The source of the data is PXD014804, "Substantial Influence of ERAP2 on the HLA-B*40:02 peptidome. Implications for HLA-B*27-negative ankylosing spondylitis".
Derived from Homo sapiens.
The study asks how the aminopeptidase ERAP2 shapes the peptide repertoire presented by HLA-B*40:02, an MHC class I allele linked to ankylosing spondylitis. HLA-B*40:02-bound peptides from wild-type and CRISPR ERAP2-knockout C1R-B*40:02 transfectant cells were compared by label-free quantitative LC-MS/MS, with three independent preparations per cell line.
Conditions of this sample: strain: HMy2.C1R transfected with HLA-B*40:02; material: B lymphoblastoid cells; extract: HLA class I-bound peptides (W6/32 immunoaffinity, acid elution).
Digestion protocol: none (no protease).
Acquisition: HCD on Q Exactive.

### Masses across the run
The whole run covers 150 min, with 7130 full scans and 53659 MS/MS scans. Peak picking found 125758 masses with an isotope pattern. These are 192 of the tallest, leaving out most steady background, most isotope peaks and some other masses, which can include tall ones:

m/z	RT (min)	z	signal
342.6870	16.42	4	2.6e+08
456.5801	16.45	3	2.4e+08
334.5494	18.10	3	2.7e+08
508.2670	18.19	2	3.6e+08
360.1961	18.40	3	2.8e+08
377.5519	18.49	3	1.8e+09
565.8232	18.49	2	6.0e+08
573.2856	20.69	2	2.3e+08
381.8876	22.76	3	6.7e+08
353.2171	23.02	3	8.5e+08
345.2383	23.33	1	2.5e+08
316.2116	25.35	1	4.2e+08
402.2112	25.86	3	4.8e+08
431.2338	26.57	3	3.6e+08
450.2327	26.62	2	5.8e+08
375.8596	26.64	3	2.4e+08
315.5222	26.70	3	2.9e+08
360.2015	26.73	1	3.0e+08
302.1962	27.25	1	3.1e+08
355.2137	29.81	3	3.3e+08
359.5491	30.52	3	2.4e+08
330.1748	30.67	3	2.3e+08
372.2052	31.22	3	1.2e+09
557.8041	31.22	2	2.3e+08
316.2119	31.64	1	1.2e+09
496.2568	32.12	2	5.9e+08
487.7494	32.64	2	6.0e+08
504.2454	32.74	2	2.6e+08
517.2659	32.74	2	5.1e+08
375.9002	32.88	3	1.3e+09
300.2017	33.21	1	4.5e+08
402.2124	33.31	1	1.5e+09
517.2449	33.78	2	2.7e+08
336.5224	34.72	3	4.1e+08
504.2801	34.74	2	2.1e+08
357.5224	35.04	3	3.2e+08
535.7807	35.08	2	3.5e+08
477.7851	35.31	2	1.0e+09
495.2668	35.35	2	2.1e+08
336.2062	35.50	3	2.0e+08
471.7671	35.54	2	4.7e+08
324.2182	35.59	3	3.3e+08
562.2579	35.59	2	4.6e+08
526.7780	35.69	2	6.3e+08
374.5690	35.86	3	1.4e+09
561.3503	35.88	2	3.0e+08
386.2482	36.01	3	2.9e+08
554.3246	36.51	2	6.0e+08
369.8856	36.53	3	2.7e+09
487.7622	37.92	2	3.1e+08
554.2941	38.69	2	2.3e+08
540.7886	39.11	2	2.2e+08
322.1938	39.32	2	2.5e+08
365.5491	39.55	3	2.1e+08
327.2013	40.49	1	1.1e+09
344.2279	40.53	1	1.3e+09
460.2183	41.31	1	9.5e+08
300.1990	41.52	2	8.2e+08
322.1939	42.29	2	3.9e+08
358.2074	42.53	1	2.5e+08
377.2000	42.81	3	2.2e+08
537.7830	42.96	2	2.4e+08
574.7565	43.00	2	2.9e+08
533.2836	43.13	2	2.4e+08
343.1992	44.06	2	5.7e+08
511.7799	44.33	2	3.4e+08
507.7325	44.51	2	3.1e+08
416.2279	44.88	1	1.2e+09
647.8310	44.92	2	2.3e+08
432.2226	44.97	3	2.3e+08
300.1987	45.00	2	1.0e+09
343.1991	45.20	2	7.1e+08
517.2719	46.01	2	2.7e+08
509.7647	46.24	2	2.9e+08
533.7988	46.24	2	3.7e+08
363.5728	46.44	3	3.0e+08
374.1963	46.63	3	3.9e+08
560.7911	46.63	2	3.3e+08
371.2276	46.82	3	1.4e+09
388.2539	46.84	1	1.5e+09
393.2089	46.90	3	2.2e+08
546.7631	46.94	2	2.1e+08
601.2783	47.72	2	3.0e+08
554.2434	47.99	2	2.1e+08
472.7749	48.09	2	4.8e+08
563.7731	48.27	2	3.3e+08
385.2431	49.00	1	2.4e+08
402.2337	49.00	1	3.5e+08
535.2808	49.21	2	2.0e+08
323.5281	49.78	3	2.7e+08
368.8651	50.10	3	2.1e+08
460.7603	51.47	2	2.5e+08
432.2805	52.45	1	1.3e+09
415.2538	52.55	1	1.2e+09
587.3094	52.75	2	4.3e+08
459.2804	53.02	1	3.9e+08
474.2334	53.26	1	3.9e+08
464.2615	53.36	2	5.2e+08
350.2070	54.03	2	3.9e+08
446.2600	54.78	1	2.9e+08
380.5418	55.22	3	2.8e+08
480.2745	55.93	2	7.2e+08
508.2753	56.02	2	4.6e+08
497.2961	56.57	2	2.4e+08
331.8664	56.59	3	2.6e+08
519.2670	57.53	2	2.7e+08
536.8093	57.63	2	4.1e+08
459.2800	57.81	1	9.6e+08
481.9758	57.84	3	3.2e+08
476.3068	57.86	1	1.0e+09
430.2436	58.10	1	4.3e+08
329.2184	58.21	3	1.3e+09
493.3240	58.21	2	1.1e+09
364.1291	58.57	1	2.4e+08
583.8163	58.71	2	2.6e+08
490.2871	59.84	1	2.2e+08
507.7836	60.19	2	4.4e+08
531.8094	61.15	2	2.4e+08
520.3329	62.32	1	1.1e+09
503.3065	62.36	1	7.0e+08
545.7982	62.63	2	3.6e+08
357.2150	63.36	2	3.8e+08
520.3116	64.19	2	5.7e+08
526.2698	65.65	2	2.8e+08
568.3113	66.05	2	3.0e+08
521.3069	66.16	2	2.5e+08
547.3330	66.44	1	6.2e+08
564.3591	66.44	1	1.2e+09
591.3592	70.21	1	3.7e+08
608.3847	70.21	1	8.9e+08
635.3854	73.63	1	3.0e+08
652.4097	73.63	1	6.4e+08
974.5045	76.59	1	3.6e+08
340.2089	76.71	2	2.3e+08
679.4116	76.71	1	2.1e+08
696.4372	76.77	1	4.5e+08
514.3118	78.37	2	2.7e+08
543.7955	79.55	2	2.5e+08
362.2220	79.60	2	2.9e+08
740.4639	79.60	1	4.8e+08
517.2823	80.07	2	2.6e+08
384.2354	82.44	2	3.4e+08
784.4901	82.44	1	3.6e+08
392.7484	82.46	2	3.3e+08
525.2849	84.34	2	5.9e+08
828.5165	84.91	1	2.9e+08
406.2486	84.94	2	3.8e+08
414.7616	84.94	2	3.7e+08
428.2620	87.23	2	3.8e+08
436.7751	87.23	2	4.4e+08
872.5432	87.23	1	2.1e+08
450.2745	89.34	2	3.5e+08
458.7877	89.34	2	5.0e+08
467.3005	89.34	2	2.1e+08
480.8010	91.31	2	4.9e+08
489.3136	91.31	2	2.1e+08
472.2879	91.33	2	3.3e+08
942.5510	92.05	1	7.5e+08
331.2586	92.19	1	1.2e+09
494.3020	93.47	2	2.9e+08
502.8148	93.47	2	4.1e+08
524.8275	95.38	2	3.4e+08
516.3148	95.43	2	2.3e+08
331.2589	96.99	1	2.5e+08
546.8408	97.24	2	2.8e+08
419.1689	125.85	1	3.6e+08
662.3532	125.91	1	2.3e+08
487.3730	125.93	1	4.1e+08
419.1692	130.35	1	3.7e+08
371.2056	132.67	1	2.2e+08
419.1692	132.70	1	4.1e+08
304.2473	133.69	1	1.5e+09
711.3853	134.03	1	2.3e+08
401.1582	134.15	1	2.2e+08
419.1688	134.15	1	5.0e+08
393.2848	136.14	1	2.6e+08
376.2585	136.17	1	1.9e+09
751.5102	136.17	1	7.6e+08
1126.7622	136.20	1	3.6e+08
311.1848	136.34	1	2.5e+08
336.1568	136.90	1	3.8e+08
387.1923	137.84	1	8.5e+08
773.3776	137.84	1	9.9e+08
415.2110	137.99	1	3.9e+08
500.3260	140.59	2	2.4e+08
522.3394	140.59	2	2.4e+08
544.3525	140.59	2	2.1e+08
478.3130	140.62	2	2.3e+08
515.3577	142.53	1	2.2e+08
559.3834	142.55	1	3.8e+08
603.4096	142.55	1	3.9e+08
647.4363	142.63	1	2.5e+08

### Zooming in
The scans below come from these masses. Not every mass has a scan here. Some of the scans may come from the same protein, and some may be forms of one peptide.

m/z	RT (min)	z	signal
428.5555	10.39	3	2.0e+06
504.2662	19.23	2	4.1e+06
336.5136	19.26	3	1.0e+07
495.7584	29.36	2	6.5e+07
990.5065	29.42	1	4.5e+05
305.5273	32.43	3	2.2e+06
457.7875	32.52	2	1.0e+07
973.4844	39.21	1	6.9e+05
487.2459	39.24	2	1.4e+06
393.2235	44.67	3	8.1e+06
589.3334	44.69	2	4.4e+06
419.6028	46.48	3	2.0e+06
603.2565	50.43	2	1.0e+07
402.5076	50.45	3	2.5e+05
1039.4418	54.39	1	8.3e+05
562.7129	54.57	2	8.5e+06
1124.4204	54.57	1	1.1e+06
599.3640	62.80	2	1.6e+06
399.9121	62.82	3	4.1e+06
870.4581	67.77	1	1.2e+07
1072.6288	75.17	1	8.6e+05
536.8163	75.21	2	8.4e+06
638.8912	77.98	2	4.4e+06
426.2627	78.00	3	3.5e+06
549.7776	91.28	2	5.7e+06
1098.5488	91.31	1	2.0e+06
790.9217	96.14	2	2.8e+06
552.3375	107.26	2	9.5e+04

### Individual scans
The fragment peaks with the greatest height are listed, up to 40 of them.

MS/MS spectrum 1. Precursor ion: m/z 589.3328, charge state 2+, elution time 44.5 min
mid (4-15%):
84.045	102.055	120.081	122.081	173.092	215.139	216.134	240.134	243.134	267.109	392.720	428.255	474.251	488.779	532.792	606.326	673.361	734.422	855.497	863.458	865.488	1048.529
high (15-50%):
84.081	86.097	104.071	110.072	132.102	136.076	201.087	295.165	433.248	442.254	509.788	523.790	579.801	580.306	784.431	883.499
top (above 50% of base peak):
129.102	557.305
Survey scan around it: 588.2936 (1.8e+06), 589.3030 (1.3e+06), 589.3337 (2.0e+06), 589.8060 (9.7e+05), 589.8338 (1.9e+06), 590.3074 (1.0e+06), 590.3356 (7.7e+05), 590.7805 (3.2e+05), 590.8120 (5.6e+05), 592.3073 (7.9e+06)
Fragment assignments:
y1: 132.10
y2: 295.17
y9^2+: 532.79
b2: 243.13
b7: 784.43
b7^2+: 392.72
b8: 883.50
b8^2+: 442.25
b9^2+: 523.79
b8-18: 865.49
b8-18^2+: 433.25
a2: 215.14
Imm-E-18: 84.05
Imm-K-17: 84.08
Imm-L/I: 86.10
Imm-E: 102.06
Imm-Y: 136.08
Possible peptides:
1. LEREAGKVYL 99%

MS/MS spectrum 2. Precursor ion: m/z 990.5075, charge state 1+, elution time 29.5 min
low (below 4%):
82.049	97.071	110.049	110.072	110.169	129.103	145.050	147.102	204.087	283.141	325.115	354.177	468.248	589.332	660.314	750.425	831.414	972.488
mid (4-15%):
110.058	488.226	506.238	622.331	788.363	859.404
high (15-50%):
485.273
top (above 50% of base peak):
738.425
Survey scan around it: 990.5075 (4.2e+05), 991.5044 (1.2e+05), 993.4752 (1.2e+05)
Fragment assignments:
y5: 485.27
y6: 622.33
y7: 750.43
b4: 506.24
b6: 660.31
b7: 788.36
b8: 859.40
y5-17: 468.25
b4-18: 488.23
a8: 831.41
p-18: 972.49
int PGQ: 283.14
int PGQA: 354.18
Imm-H: 110.07
Possible peptides:
1. [-17.0265]-QEKHPGQAL 90%

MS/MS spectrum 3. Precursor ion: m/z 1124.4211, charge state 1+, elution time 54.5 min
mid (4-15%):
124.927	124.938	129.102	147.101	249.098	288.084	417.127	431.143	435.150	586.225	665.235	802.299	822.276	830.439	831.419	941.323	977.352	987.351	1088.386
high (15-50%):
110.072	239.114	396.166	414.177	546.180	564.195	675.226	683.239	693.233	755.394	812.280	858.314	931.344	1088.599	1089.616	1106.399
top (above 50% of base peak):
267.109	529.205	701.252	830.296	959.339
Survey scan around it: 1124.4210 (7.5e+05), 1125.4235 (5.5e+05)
Fragment assignments:
y7: 858.31
y8: 987.35
b2: 267.11
b3: 414.18
b4: 529.21
b5: 586.23
b6: 701.25
b7: 830.30
b8: 959.34
y6-18: 693.23
b6-18: 683.24
b7-18: 812.28
b8-18: 941.32
a2: 239.11
a7: 802.30
a8: 931.34
p-18: 1106.40
int DGD: 288.08
int DGDE: 417.13
int GDEE: 431.14
int FDGD: 435.15
Imm-H: 110.07
Possible peptides:
1. HEFDGDEEF 99%

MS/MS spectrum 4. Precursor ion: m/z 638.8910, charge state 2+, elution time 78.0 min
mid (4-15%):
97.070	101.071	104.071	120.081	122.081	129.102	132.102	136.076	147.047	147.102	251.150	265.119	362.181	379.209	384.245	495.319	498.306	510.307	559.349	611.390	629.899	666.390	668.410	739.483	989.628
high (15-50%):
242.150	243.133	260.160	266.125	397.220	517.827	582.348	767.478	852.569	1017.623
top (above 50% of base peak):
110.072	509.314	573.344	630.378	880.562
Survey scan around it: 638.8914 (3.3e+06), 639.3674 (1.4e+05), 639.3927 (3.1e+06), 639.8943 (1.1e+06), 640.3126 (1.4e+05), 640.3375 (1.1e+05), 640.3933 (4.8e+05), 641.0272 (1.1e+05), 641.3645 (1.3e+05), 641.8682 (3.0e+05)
Fragment assignments:
y1: 132.10
y2: 260.16
y3: 397.22
y4: 510.31
y6: 666.39
b4: 498.31
b5: 611.39
b6: 668.41
b7: 767.48
b7^2+: 384.25
b8: 880.56
b9: 1017.62
b9^2+: 509.31
b10^2+: 573.34
y2-18: 242.15
y2-17: 243.13
y3-18: 379.21
a7: 739.48
a8: 852.57
a9: 989.63
p-17^2+: 630.38
int LH: 251.15
int HQ: 266.13
Imm-Q: 101.07
Imm-H: 110.07
Possible peptides:
1. REIVIGVLHQL 99%

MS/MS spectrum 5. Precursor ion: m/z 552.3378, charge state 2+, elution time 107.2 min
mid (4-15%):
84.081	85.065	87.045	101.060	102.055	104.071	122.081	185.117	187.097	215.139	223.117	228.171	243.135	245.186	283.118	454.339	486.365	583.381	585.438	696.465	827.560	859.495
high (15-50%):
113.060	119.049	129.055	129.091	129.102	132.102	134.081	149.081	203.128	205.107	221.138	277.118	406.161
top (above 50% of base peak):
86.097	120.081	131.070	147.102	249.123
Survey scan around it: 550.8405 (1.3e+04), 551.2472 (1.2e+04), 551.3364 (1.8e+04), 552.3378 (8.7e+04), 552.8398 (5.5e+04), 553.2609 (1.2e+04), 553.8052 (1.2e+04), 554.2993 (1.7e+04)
Fragment assignments:
y1: 132.10
y2: 245.19
y4: 486.37
y5: 585.44
y7: 827.56
b2: 277.12
b3: 406.16
b7: 859.50
a2: 249.12
int IVKL: 454.34
Imm-K-17: 84.08
Imm-L/I: 86.10
Imm-E: 102.06
Imm-F: 120.08
Possible peptides:
1. FEEIVKLLL 99%

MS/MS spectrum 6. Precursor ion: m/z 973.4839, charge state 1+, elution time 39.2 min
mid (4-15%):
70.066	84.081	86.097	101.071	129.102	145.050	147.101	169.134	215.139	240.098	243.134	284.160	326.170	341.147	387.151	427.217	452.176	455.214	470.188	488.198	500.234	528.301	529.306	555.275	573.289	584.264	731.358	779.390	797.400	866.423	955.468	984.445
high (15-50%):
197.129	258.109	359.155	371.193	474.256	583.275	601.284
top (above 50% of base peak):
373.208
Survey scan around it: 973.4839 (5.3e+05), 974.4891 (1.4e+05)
Fragment assignments:
y4: 373.21
y5: 474.26
y7: 731.36
b2: 243.13
b3: 371.19
b4: 500.23
b5: 601.28
b7: 797.40
b5-18: 583.28
b7-18: 779.39
b8-18: 866.42
a2: 215.14
a5: 573.29
p-18: 955.47
int PV-28: 169.13
int PV: 197.13
int EQ-18: 240.10
int EQ: 258.11
int PVS: 284.16
int QET-18: 341.15
int QET: 359.16
int EQE: 387.15
int ETPV: 427.22
int EQET: 488.20
Imm-P: 70.07
Imm-L/I: 86.10
Imm-Q: 101.07
Possible peptides:
1. IEQETPVSA 99%

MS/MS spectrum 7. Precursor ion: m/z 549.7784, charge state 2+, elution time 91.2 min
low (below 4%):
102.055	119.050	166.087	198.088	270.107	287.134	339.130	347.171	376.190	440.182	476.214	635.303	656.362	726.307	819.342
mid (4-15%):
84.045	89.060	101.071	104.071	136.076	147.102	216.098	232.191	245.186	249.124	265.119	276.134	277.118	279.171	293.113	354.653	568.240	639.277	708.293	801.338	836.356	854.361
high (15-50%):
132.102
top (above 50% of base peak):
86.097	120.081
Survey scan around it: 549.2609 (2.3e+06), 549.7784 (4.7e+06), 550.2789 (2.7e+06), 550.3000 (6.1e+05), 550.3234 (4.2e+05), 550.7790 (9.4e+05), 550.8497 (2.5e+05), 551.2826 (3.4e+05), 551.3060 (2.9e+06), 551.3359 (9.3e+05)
Fragment assignments:
y1: 132.10
y2: 245.19
b2: 293.11
b3: 440.18
b4: 568.24
b5: 639.28
b6: 726.31
b7: 854.36
b6-18: 708.29
b7-18: 836.36
a2: 265.12
int SQ-18: 198.09
int SQ: 216.10
int EF-28: 249.12
int FQ: 276.13
int EF: 277.12
int QAS: 287.13
int FQA: 347.17
int EFQA: 476.21
Imm-E-18: 84.05
Imm-L/I: 86.10
Imm-Q: 101.07
Imm-E: 102.06
Imm-F: 120.08
Imm-Y: 136.08
Possible peptides:
1. YEFQASQLL 99%

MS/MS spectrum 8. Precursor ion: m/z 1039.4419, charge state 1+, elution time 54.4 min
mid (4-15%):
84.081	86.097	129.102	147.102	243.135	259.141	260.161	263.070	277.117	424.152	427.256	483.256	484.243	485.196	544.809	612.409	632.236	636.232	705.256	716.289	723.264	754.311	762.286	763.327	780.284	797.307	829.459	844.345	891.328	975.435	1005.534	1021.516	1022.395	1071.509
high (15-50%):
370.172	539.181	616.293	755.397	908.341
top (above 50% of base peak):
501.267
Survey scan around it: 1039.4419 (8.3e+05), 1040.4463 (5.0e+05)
Fragment assignments:
y2: 260.16
y5: 501.27
y6: 616.29
y7: 763.33
b2: 277.12
b3: 424.15
b4: 539.18
b5: 636.23
b6: 723.26
b7: 780.28
b8: 908.34
y5-18: 483.26
y5-17: 484.24
b6-18: 705.26
b7-64: 716.29
b8-64: 844.35
b8-17: 891.33
p-64: 975.44
int M[+15.9949]D: 263.07
int PSGQ: 370.17
Imm-L/I: 86.10
Possible peptides:
1. FEM[+15.9949]DPSGQL 99%

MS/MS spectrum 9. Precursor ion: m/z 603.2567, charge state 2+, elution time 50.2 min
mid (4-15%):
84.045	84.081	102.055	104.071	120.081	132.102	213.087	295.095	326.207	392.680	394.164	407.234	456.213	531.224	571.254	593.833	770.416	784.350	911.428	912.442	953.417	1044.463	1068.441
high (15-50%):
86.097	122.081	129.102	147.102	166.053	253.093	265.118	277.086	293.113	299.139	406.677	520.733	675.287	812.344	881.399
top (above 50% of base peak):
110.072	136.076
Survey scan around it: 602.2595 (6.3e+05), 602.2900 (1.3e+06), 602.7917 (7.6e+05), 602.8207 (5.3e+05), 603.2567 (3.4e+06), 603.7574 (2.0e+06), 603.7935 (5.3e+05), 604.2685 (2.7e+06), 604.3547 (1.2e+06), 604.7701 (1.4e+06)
Fragment assignments:
y1: 166.05
y2: 295.10
y3: 394.16
y4: 531.22
y7: 953.42
y8: 1068.44
b2: 253.09
b5: 675.29
b6: 812.34
b6^2+: 406.68
b7^2+: 456.21
b8^2+: 520.73
y2-18: 277.09
a6: 784.35
p-64^2+: 571.25
Imm-E-18: 84.05
Imm-E: 102.06
Imm-H: 110.07
Imm-F: 120.08
Possible peptides:
1. HDFFQHVEM[+15.9949] 99%

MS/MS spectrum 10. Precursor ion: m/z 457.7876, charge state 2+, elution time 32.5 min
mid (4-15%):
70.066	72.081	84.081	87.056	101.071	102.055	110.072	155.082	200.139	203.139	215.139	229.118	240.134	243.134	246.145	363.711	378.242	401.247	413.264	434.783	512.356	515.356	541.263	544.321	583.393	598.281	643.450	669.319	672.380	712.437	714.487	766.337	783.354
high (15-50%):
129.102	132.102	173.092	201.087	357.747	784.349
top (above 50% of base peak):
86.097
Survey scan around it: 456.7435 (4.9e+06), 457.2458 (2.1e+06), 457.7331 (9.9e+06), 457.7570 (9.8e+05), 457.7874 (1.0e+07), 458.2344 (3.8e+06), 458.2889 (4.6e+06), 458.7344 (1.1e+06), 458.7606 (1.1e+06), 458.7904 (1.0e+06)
Fragment assignments:
y1: 132.10
y2: 203.14
y5: 515.36
y6: 643.45
y7: 714.49
y7^2+: 357.75
b2: 201.09
b7: 712.44
y8-18^2+: 413.26
a2: 173.09
int AK: 200.14
Imm-K-17: 84.08
Imm-L/I: 86.10
Imm-E: 102.06
Possible peptides:
1. AEAKKLAAI 99%

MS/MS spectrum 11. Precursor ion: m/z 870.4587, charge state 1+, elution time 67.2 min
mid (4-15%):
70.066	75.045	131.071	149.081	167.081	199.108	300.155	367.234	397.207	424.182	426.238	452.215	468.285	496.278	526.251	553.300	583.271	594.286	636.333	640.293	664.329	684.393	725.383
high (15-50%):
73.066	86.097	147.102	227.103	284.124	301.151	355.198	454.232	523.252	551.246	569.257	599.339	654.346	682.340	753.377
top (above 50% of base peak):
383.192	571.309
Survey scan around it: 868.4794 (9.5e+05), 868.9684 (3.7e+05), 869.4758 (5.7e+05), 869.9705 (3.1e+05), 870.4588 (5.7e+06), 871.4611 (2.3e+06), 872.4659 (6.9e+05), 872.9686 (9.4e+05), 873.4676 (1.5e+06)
Fragment assignments:
y6: 571.31
y7: 684.39
b3: 300.16
b4: 397.21
b5: 526.25
b6: 583.27
b7: 682.34
b8: 753.38
y6-18: 553.30
b7-18: 664.33
a7: 654.35
a8: 725.38
int PEG: 284.12
int PEGV: 383.19
int PEGVA: 454.23
Imm-P: 70.07
Imm-L/I: 86.10
Possible peptides:
1. ADLPEGVAV 75%
2. GLEPGDIAV 20%

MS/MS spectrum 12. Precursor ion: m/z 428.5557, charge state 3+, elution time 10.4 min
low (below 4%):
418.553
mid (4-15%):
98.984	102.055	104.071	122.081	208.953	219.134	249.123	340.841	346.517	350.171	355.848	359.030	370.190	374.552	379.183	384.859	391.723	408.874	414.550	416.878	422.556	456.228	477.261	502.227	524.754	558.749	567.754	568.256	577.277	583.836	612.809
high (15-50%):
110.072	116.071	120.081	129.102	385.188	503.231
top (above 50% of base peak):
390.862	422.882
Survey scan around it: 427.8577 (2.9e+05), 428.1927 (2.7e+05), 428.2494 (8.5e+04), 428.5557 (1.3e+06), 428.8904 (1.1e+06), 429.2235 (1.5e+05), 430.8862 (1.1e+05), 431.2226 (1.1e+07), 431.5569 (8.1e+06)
Fragment assignments:
y2: 219.13
y6^2+: 391.72
b4: 502.23
b7-17^2+: 456.23
b8-17^2+: 524.75
p-18^3+: 422.56
p-17^3+: 422.88
Imm-E: 102.06
Imm-H: 110.07
Possible peptides:
1. RESERRNHSL 60%

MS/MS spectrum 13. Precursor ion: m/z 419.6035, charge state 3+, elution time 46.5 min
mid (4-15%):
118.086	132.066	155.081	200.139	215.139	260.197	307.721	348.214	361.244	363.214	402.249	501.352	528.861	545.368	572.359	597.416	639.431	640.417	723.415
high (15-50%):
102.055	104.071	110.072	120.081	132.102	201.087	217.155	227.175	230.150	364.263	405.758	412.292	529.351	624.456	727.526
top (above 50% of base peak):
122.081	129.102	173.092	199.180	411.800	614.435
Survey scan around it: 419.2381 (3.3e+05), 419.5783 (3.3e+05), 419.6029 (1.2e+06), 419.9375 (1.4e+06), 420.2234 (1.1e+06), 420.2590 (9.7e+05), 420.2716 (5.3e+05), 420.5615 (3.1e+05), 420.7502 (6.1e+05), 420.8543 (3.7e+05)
Relative to scan 10, this peptide measures about 342.23 Da heavier. Shared peaks include scan 10's b2 and y1. Moved by the same mass, divided by the ion's charge: that scan's y2 to 545.37 (y5 here), y7^2+ to 528.86 (y10^2+ here).
Fragment assignments:
y1: 132.10
y2: 260.20
y3: 361.24
y5: 545.37
y10^2+: 528.86
b2: 201.09
a2: 173.09
Imm-E: 102.06
Possible peptides:
1. AEAKKLAAITKL 90%

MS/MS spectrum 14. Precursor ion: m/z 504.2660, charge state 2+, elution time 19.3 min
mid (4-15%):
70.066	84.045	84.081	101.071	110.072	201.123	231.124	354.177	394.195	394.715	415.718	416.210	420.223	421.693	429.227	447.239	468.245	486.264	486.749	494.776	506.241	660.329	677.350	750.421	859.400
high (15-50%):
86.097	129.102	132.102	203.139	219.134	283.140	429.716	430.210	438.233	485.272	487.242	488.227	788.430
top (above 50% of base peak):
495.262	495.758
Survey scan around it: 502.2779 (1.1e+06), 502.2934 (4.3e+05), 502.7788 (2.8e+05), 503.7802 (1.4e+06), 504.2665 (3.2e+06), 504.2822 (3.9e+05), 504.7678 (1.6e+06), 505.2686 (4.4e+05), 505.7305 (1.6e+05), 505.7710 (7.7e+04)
Fragment assignments:
y1: 132.10
y2: 203.14
y5: 485.27
y7: 750.42
y5-17: 468.25
b4-17: 506.24
b7-18^2+: 394.20
b8-17: 859.40
b8-18^2+: 429.72
b8-17^2+: 430.21
a1: 101.07
p-18^2+: 495.26
p-17^2+: 495.76
int PGQ: 283.14
int PGQA: 354.18
Imm-P: 70.07
Imm-E-18: 84.05
Imm-K-17: 84.08
Imm-L/I: 86.10
Imm-H: 110.07
Possible peptides:
1. QEKHPGQAL 99%

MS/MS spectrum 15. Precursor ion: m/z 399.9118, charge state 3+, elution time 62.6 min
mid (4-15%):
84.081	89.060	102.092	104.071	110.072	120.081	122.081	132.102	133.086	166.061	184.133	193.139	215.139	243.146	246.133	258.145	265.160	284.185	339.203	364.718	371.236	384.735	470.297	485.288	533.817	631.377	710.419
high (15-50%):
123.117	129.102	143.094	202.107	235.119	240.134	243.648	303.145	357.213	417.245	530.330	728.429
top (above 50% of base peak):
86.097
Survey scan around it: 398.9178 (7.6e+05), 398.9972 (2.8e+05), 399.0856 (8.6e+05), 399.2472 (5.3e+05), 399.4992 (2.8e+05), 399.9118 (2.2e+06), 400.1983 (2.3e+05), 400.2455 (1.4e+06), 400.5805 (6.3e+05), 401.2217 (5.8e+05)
Fragment assignments:
y1: 132.10
y3: 417.25
y4: 530.33
y5: 631.38
y6: 728.43
y6^2+: 364.72
b4: 470.30
b9^2+: 533.82
y6-18: 710.42
a2: 215.14
int EKV-18: 339.20
int EKV: 357.21
Imm-K-17: 84.08
Imm-L/I: 86.10
Possible peptides:
1. LEKVPTLERL 99%

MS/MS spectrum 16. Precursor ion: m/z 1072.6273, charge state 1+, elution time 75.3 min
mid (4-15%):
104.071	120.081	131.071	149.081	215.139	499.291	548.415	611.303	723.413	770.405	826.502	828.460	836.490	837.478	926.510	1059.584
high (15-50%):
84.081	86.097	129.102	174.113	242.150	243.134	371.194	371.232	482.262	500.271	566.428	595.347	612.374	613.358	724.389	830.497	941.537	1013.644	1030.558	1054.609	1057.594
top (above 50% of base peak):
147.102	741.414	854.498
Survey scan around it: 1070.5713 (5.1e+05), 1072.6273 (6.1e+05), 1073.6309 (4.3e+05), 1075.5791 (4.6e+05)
Fragment assignments:
y7: 830.50
b2: 243.13
b3: 371.23
b4: 500.27
b5: 613.36
b6: 741.41
b7: 854.50
b8: 941.54
b4-18: 482.26
b5-18: 595.35
b6-17: 724.39
b7-18: 836.49
b7-17: 837.48
a2: 215.14
a7: 826.50
p-18: 1054.61
int LQ: 242.15
int ELQ: 371.19
int KELQ: 499.29
Imm-K-17: 84.08
Imm-L/I: 86.10
Possible peptides:
1. LEKELQISL 99%

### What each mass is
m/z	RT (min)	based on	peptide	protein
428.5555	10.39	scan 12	RESERRNHSL (uncertain)	FBXO28, if the peptide is right
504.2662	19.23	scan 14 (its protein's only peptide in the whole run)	QEKHPGQAL	TGS1 (rests on one peptide)
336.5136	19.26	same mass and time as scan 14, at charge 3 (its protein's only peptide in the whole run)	QEKHPGQAL	TGS1 (rests on one peptide)
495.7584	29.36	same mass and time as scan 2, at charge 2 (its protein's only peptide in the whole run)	[-17.0265]-QEKHPGQAL	TGS1 (rests on one peptide)
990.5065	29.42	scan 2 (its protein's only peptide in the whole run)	[-17.0265]-QEKHPGQAL	TGS1 (rests on one peptide)
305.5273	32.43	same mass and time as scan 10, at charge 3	AEAKKLAAI	MCM10
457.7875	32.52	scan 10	AEAKKLAAI	MCM10
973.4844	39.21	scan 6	IEQETPVSA	ARFGAP2
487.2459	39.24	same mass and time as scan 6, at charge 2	IEQETPVSA	ARFGAP2
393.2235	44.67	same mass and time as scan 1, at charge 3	LEREAGKVYL	CBFB
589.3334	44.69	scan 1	LEREAGKVYL	CBFB
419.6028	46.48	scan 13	AEAKKLAAITKL	MCM10
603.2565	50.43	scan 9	HDFFQHVEM[+15.9949]	SF3B3
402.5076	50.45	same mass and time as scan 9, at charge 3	HDFFQHVEM[+15.9949]	SF3B3
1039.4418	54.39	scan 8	FEM[+15.9949]DPSGQL	SF3B3
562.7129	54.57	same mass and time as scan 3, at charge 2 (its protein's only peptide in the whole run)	HEFDGDEEF	HLA-DQA2 (rests on one peptide)
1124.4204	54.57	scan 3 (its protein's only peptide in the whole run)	HEFDGDEEF	HLA-DQA2 (rests on one peptide)
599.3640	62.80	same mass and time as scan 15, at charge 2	LEKVPTLERL	PPP1R16B
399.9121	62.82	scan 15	LEKVPTLERL	PPP1R16B
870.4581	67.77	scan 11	ADLPEGVAV (uncertain)	RHOT2, if the peptide is right
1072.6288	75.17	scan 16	LEKELQISL	KMT2A
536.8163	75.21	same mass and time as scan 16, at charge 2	LEKELQISL	KMT2A
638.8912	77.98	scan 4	REIVIGVLHQL	MLX
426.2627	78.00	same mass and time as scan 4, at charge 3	REIVIGVLHQL	MLX
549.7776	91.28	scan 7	YEFQASQLL	LRWD1
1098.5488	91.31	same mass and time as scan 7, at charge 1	YEFQASQLL	LRWD1
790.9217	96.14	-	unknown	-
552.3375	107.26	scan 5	FEEIVKLLL	PPP1R16B

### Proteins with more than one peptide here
- Scans 5 and 15: 2 peptides of Protein phosphatase 1 regulatory inhibitor subunit 16B (PPP1R16B, Q96T49). These scans cover residues 14-23 and 113-121 of its 567 residues.
- Scans 8 and 9: 2 peptides of Splicing factor 3B subunit 3 (SF3B3, Q15393). These scans cover residues 566-574 and 1138-1146 of its 1217 residues.
- Scans 10 and 13: 2 peptides of Protein MCM10 homolog (MCM10, Q7L590). These scans cover residues 655-666 of its 875 residues.